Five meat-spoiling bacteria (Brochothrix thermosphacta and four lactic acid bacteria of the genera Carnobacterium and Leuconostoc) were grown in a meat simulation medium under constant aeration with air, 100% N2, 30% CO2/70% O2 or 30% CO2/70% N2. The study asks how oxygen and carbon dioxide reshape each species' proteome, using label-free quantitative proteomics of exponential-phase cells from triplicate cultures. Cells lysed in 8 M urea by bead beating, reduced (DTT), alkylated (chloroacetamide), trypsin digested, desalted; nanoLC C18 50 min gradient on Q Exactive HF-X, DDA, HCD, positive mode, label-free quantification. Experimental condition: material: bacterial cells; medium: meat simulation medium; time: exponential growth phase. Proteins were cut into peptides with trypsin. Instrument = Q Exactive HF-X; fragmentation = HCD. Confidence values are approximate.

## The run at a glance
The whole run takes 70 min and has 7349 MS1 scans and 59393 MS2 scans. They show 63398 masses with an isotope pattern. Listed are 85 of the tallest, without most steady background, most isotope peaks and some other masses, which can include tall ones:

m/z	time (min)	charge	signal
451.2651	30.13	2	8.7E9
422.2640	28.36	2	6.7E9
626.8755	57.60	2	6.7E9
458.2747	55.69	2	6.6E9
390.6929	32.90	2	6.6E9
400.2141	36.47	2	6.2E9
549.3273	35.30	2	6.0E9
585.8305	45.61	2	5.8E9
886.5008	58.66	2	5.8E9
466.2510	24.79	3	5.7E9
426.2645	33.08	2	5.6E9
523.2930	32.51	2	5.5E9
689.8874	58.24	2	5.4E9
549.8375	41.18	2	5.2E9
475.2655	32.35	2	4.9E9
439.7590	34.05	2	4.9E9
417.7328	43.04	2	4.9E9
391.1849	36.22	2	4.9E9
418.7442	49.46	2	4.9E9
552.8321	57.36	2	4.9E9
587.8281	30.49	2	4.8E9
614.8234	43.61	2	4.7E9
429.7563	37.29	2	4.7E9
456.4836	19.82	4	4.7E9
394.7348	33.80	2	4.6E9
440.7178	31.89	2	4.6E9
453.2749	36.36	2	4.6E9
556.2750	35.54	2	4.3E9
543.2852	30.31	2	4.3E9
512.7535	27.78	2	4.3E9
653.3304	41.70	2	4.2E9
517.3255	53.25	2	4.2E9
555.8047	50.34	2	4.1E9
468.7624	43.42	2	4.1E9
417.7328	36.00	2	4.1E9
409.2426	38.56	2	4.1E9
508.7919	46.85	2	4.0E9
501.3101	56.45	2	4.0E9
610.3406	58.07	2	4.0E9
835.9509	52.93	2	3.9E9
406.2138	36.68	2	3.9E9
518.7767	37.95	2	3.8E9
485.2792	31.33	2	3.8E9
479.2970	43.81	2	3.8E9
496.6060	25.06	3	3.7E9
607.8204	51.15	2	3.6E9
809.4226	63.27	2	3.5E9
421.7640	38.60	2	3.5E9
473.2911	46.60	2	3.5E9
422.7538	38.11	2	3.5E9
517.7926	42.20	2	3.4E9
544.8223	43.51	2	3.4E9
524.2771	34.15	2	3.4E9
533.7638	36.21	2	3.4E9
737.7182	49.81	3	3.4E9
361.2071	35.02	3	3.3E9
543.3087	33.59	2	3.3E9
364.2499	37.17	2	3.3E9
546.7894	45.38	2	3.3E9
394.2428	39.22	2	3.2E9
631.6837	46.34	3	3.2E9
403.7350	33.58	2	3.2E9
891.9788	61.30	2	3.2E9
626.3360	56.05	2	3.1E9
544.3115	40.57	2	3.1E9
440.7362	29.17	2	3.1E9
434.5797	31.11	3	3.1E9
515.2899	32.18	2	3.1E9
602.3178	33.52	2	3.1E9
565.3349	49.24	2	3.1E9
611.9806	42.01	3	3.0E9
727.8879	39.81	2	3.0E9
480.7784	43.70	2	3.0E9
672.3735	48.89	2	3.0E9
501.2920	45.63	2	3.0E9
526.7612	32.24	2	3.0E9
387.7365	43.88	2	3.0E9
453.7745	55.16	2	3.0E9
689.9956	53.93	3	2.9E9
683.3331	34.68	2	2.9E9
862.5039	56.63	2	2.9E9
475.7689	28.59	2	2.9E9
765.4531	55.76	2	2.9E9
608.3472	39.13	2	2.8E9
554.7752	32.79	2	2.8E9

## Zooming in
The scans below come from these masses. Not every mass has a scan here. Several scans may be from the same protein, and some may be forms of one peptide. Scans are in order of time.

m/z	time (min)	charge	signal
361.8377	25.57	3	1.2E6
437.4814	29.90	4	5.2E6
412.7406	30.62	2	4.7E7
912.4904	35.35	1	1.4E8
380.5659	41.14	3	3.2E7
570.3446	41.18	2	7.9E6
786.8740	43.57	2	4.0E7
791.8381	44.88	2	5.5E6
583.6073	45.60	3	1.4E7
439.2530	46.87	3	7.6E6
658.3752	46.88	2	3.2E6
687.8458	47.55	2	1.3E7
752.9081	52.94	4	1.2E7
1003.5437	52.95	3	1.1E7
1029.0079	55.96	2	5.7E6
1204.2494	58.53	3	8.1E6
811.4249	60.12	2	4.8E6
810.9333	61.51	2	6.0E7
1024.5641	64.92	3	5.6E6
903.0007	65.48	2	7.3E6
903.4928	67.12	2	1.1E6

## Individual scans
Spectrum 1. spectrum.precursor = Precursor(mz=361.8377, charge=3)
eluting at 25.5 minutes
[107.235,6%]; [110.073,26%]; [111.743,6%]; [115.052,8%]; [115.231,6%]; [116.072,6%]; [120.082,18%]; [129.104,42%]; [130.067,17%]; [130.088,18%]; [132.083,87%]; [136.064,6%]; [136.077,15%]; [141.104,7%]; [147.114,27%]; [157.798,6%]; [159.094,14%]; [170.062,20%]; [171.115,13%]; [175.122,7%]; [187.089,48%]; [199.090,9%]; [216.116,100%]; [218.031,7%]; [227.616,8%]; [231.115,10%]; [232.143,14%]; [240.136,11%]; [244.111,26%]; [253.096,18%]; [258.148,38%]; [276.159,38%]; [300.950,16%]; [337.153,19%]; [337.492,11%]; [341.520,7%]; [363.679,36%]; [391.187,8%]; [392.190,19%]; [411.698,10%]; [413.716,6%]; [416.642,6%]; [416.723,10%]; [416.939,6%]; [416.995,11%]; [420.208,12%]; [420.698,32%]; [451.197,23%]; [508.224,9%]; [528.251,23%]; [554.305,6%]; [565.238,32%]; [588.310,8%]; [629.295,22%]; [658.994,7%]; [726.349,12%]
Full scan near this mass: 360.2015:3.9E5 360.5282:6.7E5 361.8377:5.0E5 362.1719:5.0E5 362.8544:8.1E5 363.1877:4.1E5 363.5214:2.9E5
Ranking: unknown

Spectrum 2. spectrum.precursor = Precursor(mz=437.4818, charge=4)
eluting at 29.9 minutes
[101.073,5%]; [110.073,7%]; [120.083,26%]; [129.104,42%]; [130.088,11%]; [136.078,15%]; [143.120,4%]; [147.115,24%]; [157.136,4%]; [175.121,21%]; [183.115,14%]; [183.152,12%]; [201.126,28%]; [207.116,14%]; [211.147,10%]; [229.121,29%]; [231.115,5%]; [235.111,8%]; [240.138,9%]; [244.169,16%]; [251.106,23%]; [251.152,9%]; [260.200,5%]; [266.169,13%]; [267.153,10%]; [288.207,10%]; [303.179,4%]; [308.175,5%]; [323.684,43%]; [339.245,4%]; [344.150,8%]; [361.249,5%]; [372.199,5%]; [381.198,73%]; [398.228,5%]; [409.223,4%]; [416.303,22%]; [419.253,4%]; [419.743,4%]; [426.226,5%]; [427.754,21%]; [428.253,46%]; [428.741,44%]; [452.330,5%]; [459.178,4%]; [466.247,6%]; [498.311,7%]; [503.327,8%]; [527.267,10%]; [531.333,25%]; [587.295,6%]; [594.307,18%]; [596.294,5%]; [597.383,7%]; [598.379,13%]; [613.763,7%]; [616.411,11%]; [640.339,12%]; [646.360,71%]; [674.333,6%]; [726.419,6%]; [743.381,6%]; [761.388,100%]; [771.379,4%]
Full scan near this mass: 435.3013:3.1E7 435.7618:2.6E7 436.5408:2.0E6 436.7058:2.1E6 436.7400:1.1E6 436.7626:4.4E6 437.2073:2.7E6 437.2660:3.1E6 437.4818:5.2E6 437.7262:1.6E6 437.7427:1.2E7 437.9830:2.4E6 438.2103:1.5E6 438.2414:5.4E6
Ranking: {"KPILPTN[-17.0265]DETQTNHR": "25%", "KPILPTNDETQ[-17.0265]TNHR": "10%"}
Explained peaks (top candidate):
- 101.07: immonium Q
- 110.07: immonium H
- 175.12: y1
- 339.25: b3
- 426.23: y3
- 452.33: b4

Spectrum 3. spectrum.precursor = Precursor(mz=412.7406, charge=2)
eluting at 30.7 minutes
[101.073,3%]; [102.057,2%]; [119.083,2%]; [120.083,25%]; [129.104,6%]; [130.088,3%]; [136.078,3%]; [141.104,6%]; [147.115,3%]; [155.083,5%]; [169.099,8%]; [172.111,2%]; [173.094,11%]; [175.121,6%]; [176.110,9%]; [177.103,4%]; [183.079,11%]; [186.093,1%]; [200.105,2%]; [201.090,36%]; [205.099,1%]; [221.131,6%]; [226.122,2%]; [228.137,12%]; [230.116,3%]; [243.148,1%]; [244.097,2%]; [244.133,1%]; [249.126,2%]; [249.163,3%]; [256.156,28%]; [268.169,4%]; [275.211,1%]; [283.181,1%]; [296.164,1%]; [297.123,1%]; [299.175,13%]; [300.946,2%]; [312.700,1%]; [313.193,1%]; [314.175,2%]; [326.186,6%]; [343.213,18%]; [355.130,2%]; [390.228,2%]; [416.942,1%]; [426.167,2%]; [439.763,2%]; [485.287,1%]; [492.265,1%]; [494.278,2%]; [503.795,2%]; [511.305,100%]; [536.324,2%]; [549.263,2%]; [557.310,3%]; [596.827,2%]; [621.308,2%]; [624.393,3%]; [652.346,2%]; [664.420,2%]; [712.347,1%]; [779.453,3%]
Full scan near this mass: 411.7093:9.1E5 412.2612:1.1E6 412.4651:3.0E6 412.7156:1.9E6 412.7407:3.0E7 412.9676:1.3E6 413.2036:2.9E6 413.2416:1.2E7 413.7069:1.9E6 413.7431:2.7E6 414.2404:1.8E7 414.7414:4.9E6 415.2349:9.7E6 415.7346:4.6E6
Ranking: {"EAIPAPAR": "85%"}
Explained peaks:
- 102.06: a1
- 141.10: int PA-28
- 169.10: int PA
- 173.09: a2
- 175.12: y1
- 183.08: b2-18
- 201.09: b2
- 256.16: y5^2
- 296.16: b3-18
- 312.70: y6^2
- 314.18: b3
- 326.19: y3-17
- 343.21: y3
- 494.28: y5-17
- 511.31: y5
- 624.39: y6

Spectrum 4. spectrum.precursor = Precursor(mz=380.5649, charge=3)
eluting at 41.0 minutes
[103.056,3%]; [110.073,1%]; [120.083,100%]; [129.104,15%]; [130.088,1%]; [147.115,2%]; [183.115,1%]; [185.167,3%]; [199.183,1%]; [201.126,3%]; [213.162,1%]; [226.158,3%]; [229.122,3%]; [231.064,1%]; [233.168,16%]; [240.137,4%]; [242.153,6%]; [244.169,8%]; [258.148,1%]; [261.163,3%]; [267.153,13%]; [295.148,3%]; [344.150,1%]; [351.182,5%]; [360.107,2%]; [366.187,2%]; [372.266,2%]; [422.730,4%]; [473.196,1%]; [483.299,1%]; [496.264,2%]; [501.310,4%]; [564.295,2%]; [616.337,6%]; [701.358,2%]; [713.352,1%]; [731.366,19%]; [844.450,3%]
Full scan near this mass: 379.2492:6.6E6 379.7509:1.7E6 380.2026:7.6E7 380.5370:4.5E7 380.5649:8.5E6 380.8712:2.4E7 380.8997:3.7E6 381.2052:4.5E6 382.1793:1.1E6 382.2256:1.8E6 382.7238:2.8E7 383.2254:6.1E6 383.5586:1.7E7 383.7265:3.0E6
Ranking: {"LVLIHQNFR": "90%"}
Explained peaks:
- 110.07: immonium H
- 120.08: immonium F
- 185.17: a2
- 213.16: b2
- 351.18: y5^2
- 564.30: y4
- 701.36: y5

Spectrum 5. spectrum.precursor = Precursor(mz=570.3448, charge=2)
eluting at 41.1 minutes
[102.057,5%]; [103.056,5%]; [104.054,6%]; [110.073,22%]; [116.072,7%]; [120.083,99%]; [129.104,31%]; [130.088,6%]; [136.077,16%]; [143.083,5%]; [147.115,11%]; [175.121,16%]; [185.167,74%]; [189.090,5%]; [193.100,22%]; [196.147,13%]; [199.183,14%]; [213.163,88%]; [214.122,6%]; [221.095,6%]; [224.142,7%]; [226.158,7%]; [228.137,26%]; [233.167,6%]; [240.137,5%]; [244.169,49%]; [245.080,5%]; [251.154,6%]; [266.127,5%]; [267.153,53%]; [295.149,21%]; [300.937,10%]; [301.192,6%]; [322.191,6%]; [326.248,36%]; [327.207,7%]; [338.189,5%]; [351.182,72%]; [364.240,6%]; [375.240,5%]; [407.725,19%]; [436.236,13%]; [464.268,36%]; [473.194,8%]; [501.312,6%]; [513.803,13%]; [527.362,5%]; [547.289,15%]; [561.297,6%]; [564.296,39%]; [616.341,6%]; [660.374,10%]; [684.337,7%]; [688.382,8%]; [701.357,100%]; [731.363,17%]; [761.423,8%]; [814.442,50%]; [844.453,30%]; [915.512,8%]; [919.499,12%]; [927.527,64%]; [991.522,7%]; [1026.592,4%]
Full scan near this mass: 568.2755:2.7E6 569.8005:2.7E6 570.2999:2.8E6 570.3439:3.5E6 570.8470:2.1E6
The same neutral mass as scan 4, at another charge and at about the same time. Recurring here: scan 4's b2, y4, y5 and y5^2.
Ranking: {"LVLIHQNFR": "99%"}
Explained peaks:
- 110.07: immonium H
- 120.08: immonium F
- 175.12: y1
- 185.17: a2
- 213.16: b2
- 251.15: int IH
- 266.13: int HQ
- 322.19: y2
- 326.25: b3
- 351.18: y5^2
- 364.24: int LIH
- 407.73: y6^2
- 436.24: y3
- 464.27: y7^2
- 513.80: y8^2
- 564.30: y4
- 684.34: y5-17
- 701.36: y5
- 814.44: y6
- 927.53: y7
- 1026.59: y8
Apparently also in the isolation window: FFLDDEKPK (2+, m/z 569.80): y1 147.12, y2 244.17, b2 295.15, y4 501.31, y5 616.34, y6 731.36, y7 844.45, y8 991.52

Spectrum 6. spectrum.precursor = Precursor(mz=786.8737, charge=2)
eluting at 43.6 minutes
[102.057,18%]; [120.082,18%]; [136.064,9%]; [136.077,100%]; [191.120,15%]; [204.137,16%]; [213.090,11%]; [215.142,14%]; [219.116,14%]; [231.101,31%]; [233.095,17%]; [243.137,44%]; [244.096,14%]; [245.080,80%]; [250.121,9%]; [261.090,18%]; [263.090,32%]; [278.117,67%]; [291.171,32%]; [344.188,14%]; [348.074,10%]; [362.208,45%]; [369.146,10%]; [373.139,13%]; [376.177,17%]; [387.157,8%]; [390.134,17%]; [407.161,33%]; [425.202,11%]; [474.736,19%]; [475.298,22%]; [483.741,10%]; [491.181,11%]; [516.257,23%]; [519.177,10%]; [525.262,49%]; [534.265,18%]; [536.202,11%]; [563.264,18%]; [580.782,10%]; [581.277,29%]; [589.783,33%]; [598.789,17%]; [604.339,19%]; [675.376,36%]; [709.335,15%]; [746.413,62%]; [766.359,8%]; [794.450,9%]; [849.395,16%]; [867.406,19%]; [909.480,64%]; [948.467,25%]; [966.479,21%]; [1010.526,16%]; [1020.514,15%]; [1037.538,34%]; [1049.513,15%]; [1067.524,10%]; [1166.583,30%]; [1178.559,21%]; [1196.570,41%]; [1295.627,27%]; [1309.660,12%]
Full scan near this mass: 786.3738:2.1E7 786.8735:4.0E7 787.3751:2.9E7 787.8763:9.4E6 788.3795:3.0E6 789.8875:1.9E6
Ranking: {"YNEEQYAAEIASGK": "99%"}
Explained peaks:
- 102.06: immonium E
- 136.08: immonium Y
- 204.14: y2
- 215.14: int EI-28
- 243.14: int EI
- 250.12: a2
- 261.09: b2-17
- 278.12: b2
- 291.17: y3
- 362.21: y4
- 369.15: int EEQ-18
- 373.14: int NEE
- 387.16: int EEQ
- 390.13: b3-17
- 407.16: b3
- 475.30: y5
- 519.18: b4-17
- 536.20: b4
- 604.34: y6
- 675.38: y7
- 746.41: y8
- 909.48: y9
- 1020.51: y10-17
- 1037.54: y10
- 1166.58: y11
- 1295.63: y12
Apparently also in the isolation window: EGGHTVGAGTVTEIED (2+, m/z 786.37): b3 244.10, y2 263.09, y3 376.18, b6 581.28, b8 709.34, b9 766.36, b10 867.41, b11 966.48, b12 1067.52, b13 1196.57, b14 1309.66

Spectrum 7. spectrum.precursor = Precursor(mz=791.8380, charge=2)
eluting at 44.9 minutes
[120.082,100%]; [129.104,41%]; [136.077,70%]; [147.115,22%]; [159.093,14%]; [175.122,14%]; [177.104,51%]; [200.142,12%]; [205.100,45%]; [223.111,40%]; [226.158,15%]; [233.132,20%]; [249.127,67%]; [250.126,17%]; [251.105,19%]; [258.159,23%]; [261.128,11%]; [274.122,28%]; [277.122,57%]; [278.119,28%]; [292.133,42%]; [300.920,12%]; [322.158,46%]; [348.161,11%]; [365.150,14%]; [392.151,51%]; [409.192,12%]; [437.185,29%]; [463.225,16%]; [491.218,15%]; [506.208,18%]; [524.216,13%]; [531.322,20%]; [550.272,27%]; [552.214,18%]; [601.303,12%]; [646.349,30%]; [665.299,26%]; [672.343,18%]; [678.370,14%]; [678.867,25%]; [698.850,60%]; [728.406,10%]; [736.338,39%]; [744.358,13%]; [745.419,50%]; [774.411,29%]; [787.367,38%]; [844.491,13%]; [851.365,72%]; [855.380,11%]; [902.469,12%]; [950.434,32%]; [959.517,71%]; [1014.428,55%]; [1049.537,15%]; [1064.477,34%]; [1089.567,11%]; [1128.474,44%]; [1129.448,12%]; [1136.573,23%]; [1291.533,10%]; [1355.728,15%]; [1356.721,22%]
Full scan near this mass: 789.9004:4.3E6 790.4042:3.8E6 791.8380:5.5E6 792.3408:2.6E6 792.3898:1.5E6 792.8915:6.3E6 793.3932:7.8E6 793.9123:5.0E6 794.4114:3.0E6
Ranking: {"GFSYNYDADLDM[+15.9949]R": "99%"}
Explained peaks:
- 120.08: immonium F
- 136.08: immonium Y
- 175.12: y1
- 177.10: a2
- 205.10: b2
- 258.16: y2-64
- 274.12: b3-18
- 292.13: b3
- 322.16: y2
- 365.15: int SYN
- 437.19: y3
- 550.27: y4
- 552.21: b5-17
- 601.30: y5-64
- 665.30: y5
- 672.34: y6-64
- 736.34: y6
- 787.37: y7-64
- 851.37: y7
- 950.43: y8-64
- 1014.43: y8
- 1064.48: y9-64
- 1128.47: y9
- 1129.45: b10-17
- 1291.53: y10

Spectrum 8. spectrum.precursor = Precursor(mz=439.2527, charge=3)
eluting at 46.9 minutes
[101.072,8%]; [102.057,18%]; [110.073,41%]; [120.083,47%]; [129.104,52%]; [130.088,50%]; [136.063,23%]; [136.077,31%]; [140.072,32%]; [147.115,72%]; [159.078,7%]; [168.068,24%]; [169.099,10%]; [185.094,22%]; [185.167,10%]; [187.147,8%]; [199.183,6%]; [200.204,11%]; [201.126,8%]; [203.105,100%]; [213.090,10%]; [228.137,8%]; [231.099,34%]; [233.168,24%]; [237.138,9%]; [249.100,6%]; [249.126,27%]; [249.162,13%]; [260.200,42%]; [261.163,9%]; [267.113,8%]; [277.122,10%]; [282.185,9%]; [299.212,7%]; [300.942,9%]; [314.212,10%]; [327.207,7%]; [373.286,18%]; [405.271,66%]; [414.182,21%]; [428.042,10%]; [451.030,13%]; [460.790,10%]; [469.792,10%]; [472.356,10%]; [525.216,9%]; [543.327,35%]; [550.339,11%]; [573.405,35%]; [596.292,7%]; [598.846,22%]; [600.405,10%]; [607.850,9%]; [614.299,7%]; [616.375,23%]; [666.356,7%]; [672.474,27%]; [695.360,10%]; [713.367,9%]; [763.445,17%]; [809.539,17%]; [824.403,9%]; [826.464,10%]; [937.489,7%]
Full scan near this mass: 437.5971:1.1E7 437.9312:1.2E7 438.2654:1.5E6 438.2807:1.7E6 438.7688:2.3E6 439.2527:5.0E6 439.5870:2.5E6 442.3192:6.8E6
Ranking: {"TEFEHVTVLLK": "99%"}
Explained peaks:
- 102.06: immonium E
- 110.07: immonium H
- 120.08: immonium F
- 129.10: y1-18
- 130.09: y1-17
- 147.12: y1
- 187.15: y3^2
- 201.13: int VT
- 203.11: a2
- 213.09: b2-18
- 231.10: b2
- 237.14: int HV
- 249.10: int EH-18
- 249.13: int EF-28
- 260.20: y2
- 267.11: int EH
- 277.12: int EF
- 314.21: int TVL
- 373.29: y3
- 405.27: y7^2
- 414.18: int FEH
- 460.79: y8-18^2
- 469.79: y8^2
- 472.36: y4
- 543.33: y9^2
- 573.41: y5
- 598.85: y10-18^2
- 607.85: y10^2
- 672.47: y6
- 809.54: y7

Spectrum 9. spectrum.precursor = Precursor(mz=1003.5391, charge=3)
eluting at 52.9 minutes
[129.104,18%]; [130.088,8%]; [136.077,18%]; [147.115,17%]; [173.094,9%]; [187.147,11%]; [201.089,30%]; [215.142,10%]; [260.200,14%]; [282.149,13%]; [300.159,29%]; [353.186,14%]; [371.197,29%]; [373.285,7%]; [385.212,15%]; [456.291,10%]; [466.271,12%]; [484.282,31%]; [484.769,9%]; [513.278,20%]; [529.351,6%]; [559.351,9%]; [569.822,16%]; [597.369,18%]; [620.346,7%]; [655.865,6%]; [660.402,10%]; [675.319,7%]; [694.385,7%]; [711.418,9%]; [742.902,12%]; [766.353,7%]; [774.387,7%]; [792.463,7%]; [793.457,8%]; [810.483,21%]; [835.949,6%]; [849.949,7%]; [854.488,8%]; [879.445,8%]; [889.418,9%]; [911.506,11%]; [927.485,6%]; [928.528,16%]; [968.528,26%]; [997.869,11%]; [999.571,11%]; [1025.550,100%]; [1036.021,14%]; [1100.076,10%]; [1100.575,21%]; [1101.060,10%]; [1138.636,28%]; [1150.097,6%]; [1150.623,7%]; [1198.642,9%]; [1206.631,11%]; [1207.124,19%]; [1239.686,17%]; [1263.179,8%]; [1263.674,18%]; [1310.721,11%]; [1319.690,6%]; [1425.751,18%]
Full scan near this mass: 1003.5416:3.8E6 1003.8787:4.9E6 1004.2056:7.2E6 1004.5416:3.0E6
Ranking: {"EAVALLNVKPDGNYVDATLGGGGHTGEILK": "99%"}
Explained peaks:
- 129.10: y1-18
- 130.09: y1-17
- 136.08: immonium Y
- 147.12: y1
- 173.09: a2
- 187.15: y3^2
- 201.09: b2
- 215.14: int TL
- 260.20: y2
- 282.15: b3-18
- 300.16: b3
- 353.19: b4-18
- 371.20: b4
- 373.29: y3
- 456.29: a5
- 466.27: b5-18
- 484.28: b5
- 484.77: y10^2
- 513.28: y11^2
- 559.35: y5
- 569.82: y12^2
- 597.37: b6
- 620.35: y13^2
- 655.87: y14^2
- 660.40: y6
- 694.39: b7-17
- 711.42: b7
- 742.90: b14^2
- 793.46: b8-17
- 810.48: b8
- 849.95: b16^2
- 854.49: y8
- 911.51: y9
- 927.49: b18-17^2
- 968.53: y10
- 997.87: prec-17^3
- 1025.55: y11
- 1036.02: y21^2
- 1100.08: y22^2
- 1100.58: y22^2+i
- 1138.64: y12
- 1206.63: y24^2
- 1207.12: y24^2+i
- 1239.69: y13
- 1263.18: y25^2
- 1263.67: y25^2+i
- 1310.72: y14
- 1425.75: y15

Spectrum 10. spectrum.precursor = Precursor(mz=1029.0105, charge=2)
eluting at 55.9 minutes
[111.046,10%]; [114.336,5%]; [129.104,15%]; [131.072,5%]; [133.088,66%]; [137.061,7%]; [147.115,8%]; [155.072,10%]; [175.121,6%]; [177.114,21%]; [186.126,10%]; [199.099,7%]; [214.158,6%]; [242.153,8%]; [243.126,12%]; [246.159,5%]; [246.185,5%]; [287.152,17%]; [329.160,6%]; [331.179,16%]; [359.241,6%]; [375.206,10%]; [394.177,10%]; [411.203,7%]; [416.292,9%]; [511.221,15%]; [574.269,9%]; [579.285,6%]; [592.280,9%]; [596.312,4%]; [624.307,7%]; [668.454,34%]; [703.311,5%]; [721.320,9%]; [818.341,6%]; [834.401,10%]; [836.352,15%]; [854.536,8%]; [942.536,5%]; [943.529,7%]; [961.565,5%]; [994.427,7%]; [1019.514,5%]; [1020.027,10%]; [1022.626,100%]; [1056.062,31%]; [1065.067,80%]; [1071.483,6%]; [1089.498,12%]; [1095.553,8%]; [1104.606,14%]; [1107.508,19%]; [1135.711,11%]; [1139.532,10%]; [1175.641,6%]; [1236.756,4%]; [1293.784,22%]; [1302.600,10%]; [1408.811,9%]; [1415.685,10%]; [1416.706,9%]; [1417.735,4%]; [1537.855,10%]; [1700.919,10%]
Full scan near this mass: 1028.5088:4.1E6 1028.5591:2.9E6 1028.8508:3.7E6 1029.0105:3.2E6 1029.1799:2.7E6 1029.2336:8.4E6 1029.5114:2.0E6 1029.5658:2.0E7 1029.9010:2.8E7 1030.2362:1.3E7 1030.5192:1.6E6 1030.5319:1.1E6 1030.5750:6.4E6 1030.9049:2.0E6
Ranking: {"QLDNGILYSFDQDDTAIK with an M+1 precursor": "75%", "QLDN[+0.9840]GILYSFDQDDTAIK": "10%"}
Explained peaks (top candidate):
- 129.10: y1-18
- 147.12: y1
- 214.16: a2
- 242.15: b2
- 511.22: b5-17
- 624.31: b6-17
- 1139.53: y10
- 1302.60: y11
- 1415.69: y12

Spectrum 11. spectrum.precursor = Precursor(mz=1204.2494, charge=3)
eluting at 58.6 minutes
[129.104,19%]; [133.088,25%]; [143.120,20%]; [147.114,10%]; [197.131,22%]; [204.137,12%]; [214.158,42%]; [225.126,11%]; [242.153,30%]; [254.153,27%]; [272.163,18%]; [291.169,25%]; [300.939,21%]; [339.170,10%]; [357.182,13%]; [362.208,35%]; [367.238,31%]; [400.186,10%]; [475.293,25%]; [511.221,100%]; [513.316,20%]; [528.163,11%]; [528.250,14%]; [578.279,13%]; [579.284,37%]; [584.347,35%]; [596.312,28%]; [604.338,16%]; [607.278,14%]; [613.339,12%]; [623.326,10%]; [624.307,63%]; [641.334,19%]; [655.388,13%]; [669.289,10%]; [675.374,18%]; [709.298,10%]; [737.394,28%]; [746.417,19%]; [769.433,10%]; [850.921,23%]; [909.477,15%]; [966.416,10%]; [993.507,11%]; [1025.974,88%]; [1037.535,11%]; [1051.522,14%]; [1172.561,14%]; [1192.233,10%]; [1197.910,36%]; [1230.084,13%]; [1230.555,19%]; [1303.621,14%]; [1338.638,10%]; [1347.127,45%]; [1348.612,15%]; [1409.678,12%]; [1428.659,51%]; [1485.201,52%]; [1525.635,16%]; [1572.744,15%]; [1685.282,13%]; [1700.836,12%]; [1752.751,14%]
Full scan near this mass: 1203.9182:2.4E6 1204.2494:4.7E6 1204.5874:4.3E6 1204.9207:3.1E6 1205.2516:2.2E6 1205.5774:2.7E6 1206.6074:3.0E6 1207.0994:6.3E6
Ranking: {"QLDNGILYSFDQDDTAIKYNEEQYAAEIASGK with an M+1 precursor": "99%"}
Explained peaks:
- 129.10: y1-18
- 147.11: y1
- 204.14: y2
- 214.16: a2
- 225.13: b2-17
- 242.15: b2
- 254.15: int IAS-18
- 272.16: int IAS
- 291.17: y3
- 339.17: b3-18
- 357.18: b3
- 362.21: y4
- 400.19: int LDNG
- 475.29: y5
- 511.22: b5-17
- 528.25: b5
- 604.34: y6
- 613.34: a6
- 623.33: b6-18
- 624.31: b6-17
- 641.33: b6
- 675.37: y7
- 737.39: b7-17
- 746.42: y8
- 850.92: y15^2
- 909.48: y9
- 993.51: y18^2
- 1037.54: y10
- 1172.56: y21^2
- 1197.91: prec-18^3
- 1230.08: y22^2
- 1303.62: y23^2
- 1338.64: y24-17^2
- 1347.13: y24^2
- 1409.68: y13
- 1428.66: y25^2
- 1485.20: y26^2
- 1572.74: y14
- 1700.84: y15

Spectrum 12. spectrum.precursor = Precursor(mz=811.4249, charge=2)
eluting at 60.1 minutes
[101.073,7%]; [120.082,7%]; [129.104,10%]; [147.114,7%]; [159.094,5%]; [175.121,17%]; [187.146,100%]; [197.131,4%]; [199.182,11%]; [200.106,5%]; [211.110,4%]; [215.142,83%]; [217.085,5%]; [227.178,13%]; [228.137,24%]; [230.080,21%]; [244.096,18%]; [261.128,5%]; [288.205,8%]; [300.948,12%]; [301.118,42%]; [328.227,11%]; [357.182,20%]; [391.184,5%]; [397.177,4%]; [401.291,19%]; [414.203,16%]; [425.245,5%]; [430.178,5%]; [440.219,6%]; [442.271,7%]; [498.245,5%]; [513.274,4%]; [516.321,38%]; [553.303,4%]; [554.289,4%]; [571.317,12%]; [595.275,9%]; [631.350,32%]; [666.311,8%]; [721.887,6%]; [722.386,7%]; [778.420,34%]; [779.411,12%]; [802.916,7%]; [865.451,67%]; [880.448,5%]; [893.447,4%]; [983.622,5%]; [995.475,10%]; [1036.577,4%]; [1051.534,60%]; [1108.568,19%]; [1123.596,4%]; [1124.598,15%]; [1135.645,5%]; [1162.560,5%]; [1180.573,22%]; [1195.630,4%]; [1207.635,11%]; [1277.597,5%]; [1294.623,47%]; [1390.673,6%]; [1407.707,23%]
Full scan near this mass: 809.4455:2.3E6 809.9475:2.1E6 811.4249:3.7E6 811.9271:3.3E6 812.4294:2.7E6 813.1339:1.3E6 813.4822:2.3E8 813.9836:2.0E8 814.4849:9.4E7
Ranking: {"TIINEWSFN[+0.9840]DILR": "99%"}
Explained peaks:
- 120.08: immonium F
- 159.09: immonium W
- 175.12: y1
- 187.15: a2
- 197.13: b2-18
- 199.18: int II-28
- 215.14: b2
- 227.18: int II
- 228.14: int IN
- 244.10: int NE
- 288.21: y2
- 328.23: b3
- 357.18: int INE
- 401.29: y3
- 425.25: b4-17
- 430.18: int NEW
- 442.27: b4
- 516.32: y4
- 553.30: b5-18
- 554.29: b5-17
- 571.32: b5
- 631.35: y5
- 778.42: y6
- 802.92: prec-17^2
- 865.45: y7
- 1051.53: y8
- 1162.56: y9-18
- 1180.57: y9
- 1277.60: y10-17
- 1294.62: y10
- 1390.67: y11-17
- 1407.71: y11

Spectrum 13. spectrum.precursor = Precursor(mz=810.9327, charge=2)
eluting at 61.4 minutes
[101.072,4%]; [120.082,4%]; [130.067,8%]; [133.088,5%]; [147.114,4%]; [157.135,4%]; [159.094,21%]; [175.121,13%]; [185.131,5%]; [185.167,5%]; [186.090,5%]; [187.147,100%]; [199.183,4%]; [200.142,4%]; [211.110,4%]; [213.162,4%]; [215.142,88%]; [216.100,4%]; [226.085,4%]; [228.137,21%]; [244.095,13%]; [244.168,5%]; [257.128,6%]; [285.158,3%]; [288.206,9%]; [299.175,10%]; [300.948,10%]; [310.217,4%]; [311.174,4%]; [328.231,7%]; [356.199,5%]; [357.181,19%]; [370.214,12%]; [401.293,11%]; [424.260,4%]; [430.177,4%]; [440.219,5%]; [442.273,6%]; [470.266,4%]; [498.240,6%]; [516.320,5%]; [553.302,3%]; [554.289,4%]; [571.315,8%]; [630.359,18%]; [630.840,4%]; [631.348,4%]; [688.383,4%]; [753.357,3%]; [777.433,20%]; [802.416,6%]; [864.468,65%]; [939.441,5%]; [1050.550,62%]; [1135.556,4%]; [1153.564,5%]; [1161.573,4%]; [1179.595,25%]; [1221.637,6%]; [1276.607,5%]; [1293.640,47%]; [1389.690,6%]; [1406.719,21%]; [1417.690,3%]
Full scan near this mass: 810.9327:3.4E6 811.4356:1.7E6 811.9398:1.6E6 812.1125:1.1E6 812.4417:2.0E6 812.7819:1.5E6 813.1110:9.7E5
Against scan 12, the neutral mass is about 0.98 Da lighter. Shared peaks include scan 12's b2, b3, b4, b5, y1, y2, y3 and y4. Shifted by that mass: that scan's y5 to 630.36, y6 to 777.43, y7 to 864.47, y8 to 1050.55, y9 to 1179.60.
Ranking: {"TIINEWSFNDILR": "99%"}
Explained peaks:
- 120.08: immonium F
- 159.09: immonium W
- 175.12: y1
- 187.15: a2
- 200.14: int IN-28
- 215.14: b2
- 216.10: int NE-28
- 226.09: int NE-18
- 228.14: int IN
- 244.10: int NE
- 288.21: y2
- 310.22: b3-18
- 328.23: b3
- 357.18: int INE
- 401.29: y3
- 424.26: b4-18
- 430.18: int NEW
- 442.27: b4
- 470.27: int IINE
- 516.32: y4
- 553.30: b5-18
- 554.29: b5-17
- 571.32: b5
- 630.36: y5
- 777.43: y6
- 802.42: prec-17^2
- 864.47: y7
- 1050.55: y8
- 1161.57: y9-18
- 1179.60: y9
- 1276.61: y10-17
- 1293.64: y10
- 1389.69: y11-17
- 1406.72: y11

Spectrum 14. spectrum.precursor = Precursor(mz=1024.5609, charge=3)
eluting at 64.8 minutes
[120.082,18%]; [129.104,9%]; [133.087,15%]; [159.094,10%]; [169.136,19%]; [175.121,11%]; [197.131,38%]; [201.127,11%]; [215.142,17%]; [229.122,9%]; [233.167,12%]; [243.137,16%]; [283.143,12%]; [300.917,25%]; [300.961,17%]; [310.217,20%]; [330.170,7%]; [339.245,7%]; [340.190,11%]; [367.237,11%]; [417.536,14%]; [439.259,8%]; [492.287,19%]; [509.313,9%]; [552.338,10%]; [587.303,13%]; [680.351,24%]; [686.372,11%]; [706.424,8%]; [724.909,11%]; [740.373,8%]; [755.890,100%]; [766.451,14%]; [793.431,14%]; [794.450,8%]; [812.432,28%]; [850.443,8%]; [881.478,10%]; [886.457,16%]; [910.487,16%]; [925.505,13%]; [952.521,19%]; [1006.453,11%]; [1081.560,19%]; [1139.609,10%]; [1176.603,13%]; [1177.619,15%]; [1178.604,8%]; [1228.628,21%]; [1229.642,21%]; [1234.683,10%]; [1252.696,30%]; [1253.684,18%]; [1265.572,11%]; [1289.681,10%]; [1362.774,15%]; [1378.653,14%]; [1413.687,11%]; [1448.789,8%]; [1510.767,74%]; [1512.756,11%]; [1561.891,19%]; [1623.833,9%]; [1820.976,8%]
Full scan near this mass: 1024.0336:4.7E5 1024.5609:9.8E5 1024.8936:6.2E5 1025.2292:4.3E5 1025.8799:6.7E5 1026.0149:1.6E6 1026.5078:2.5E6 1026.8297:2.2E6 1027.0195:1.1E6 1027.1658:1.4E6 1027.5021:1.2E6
Ranking: {"EKTSTPELPVGLPVLPGQFEADYTLLTR": "90%"}
Explained peaks:
- 120.08: immonium F
- 169.14: int PV-28
- 175.12: y1
- 197.13: int PV
- 215.14: int TL
- 243.14: int EL
- 283.14: int PGQ
- 310.22: int LPV
- 340.19: int PEL
- 367.24: int LPVG
- 439.26: int ELPV
- 724.91: b14^2
- 755.89: y13^2
- 766.45: y6
- 812.43: y14^2
- 881.48: y7
- 886.46: b8
- 910.49: y16^2
- 952.52: y8
- 1081.56: y9
- 1139.61: b11
- 1228.63: y10
- 1234.68: b12-18
- 1252.70: b12
- 1448.79: b14
- 1510.77: y13
- 1561.89: b15
- 1623.83: y14

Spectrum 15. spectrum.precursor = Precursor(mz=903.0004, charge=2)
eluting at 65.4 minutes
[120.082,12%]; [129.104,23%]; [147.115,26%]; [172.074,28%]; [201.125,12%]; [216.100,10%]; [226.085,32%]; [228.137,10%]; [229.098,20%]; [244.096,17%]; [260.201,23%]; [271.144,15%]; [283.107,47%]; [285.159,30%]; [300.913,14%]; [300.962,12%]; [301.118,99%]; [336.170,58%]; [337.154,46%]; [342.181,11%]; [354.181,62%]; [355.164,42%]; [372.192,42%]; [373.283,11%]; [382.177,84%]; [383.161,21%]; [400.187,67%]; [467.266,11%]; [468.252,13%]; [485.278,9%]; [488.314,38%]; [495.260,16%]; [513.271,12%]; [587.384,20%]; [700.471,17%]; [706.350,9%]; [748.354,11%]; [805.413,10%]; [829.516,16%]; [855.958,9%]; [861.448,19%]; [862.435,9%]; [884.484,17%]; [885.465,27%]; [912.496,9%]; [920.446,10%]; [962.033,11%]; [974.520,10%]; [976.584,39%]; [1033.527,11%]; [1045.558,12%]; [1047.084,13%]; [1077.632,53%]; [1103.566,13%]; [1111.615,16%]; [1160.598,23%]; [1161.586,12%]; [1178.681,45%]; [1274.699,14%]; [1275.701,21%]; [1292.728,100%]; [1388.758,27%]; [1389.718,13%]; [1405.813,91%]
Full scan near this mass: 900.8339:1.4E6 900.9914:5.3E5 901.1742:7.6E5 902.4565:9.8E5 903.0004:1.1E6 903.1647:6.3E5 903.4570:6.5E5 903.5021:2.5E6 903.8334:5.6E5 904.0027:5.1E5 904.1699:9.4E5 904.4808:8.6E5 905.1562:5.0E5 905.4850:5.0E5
Ranking: {"ENGVINTTFELVDIIK": "99%"}
Explained peaks:
- 120.08: immonium F
- 129.10: y1-18
- 147.12: y1
- 172.07: int NG
- 216.10: a2
- 226.09: b2-18
- 228.14: int IN
- 244.10: b2
- 260.20: y2
- 271.14: int NGV
- 283.11: b3-18
- 301.12: b3
- 372.19: a4
- 373.28: y3
- 382.18: b4-18
- 383.16: b4-17
- 400.19: b4
- 485.28: a5
- 488.31: y4
- 495.26: b5-18
- 513.27: b5
- 587.38: y5
- 700.47: y6
- 829.52: y7
- 976.58: y8
- 1077.63: y9
- 1178.68: y10
- 1275.70: y11-17
- 1292.73: y11
- 1405.81: y12

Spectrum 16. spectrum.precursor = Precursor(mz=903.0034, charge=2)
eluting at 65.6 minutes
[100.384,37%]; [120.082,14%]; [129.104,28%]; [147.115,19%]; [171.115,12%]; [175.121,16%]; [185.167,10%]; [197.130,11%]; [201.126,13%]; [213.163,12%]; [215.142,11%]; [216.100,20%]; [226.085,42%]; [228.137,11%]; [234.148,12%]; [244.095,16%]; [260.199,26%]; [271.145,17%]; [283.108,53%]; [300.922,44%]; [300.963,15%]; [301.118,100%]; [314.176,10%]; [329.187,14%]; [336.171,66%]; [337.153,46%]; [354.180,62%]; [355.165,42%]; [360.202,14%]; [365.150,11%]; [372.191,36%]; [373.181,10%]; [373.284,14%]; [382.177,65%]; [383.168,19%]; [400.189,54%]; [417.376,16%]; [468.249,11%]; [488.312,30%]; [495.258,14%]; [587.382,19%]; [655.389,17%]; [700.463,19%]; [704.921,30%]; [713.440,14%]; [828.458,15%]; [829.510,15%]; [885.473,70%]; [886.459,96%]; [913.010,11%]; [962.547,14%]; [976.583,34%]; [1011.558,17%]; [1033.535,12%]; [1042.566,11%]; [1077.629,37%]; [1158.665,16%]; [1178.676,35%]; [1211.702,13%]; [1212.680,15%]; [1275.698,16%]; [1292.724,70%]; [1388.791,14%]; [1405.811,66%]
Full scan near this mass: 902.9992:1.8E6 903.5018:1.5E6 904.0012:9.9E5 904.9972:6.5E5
The same precursor as scan 15 and at about the same time. The peaks in common include scan 15's y5, y6, y7, y8, y9, y10, y11 and y12.
Ranking: {"ENGVINTTFELVDIIK": "99%"}
Explained peaks:
- 120.08: immonium F
- 129.10: y1-18
- 147.12: y1
- 185.17: int VI-28
- 213.16: int VI
- 216.10: a2
- 226.09: b2-18
- 228.14: int IN
- 244.10: b2
- 260.20: y2
- 271.15: int NGV
- 283.11: b3-18
- 301.12: b3
- 329.19: int INT
- 372.19: a4
- 373.28: y3
- 382.18: b4-18
- 400.19: b4
- 488.31: y4
- 495.26: b5-18
- 587.38: y5
- 700.46: y6
- 829.51: y7
- 976.58: y8
- 1077.63: y9
- 1178.68: y10
- 1275.70: y11-17
- 1292.72: y11
- 1388.79: y12-17
- 1405.81: y12

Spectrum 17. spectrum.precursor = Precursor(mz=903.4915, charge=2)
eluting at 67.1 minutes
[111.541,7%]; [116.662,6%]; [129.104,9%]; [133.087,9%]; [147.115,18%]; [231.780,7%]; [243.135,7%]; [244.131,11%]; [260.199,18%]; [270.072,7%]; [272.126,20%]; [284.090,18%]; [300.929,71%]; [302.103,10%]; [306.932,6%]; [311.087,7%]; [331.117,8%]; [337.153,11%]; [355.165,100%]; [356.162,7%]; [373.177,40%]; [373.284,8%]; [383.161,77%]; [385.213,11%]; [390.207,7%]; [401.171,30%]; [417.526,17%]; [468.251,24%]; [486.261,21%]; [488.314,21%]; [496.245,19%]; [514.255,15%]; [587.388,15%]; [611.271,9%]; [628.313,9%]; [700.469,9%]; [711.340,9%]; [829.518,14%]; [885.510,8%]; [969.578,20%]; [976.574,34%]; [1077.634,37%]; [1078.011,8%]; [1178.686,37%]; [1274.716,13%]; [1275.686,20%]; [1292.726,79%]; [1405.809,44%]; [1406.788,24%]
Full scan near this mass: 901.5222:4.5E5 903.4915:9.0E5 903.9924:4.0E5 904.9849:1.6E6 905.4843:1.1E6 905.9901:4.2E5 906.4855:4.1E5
Compared with scan 16, the neutral mass is about 0.98 Da heavier. Recurring here: that scan's y5, y6, y7, y8, y9, y10, y11 and y12. Shifted by that mass: that scan's b3 to 302.10, b4 to 401.17.
Ranking: {"EN[+0.9840]GVINTTFELVDIIK": "98%"}
Explained peaks:
- 129.10: y1-18
- 147.12: y1
- 243.14: int EL
- 260.20: y2
- 272.13: int N[+0.9840]GV
- 284.09: b3-18
- 302.10: b3
- 373.18: a4
- 373.28: y3
- 383.16: b4-18
- 385.21: int N[+0.9840]GVI
- 390.21: int FEL
- 401.17: b4
- 486.26: a5
- 488.31: y4
- 496.25: b5-18
- 514.26: b5
- 587.39: y5
- 611.27: b6-17
- 700.47: y6
- 711.34: b7-18
- 829.52: y7
- 976.57: y8
- 1077.63: y9
- 1178.69: y10
- 1274.72: y11-18
- 1275.69: y11-17
- 1292.73: y11
- 1405.81: y12

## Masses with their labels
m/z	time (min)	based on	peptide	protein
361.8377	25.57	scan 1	no label	-
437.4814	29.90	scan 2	KPILPTN[-17.0265]DETQTNHR (only a guess)	rsmH, if the peptide is right
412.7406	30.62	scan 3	EAIPAPAR	rsmH
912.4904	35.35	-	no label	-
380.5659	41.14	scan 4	LVLIHQNFR	rsmH
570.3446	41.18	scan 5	LVLIHQNFR	rsmH
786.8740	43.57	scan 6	YNEEQYAAEIASGK	rsmH
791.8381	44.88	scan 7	GFSYNYDADLDM[+15.9949]R	rsmH
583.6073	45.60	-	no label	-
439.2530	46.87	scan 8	TEFEHVTVLLK	rsmH
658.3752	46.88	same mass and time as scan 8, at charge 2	TEFEHVTVLLK	rsmH
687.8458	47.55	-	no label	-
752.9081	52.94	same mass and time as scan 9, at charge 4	EAVALLNVKPDGNYVDATLGGGGHTGEILK	rsmH
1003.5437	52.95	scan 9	EAVALLNVKPDGNYVDATLGGGGHTGEILK	rsmH
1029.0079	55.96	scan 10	QLDNGILYSFDQDDTAIK with an M+1 precursor (uncertain)	rsmH
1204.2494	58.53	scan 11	QLDNGILYSFDQDDTAIKYNEEQYAAEIASGK with an M+1 precursor	rsmH
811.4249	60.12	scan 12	TIINEWSFN[+0.9840]DILR	rsmH
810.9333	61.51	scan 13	TIINEWSFNDILR	rsmH
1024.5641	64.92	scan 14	EKTSTPELPVGLPVLPGQFEADYTLLTR	rsmH
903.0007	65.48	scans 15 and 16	ENGVINTTFELVDIIK	rsmH
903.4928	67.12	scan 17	EN[+0.9840]GVINTTFELVDIIK	rsmH

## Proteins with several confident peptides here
- Scans 3, 4, 5, 6, 7, 8, 9, 10, 11, 12, 13, 14, 15, 16 and 17: 11 peptides of Ribosomal RNA small subunit methyltransferase H (rsmH, A0ABM9UZ91). These scans cover residues 2-83, 117-129, 140-152, 175-198 and 259-286 of its 313 residues. Scan 2 may belong here too.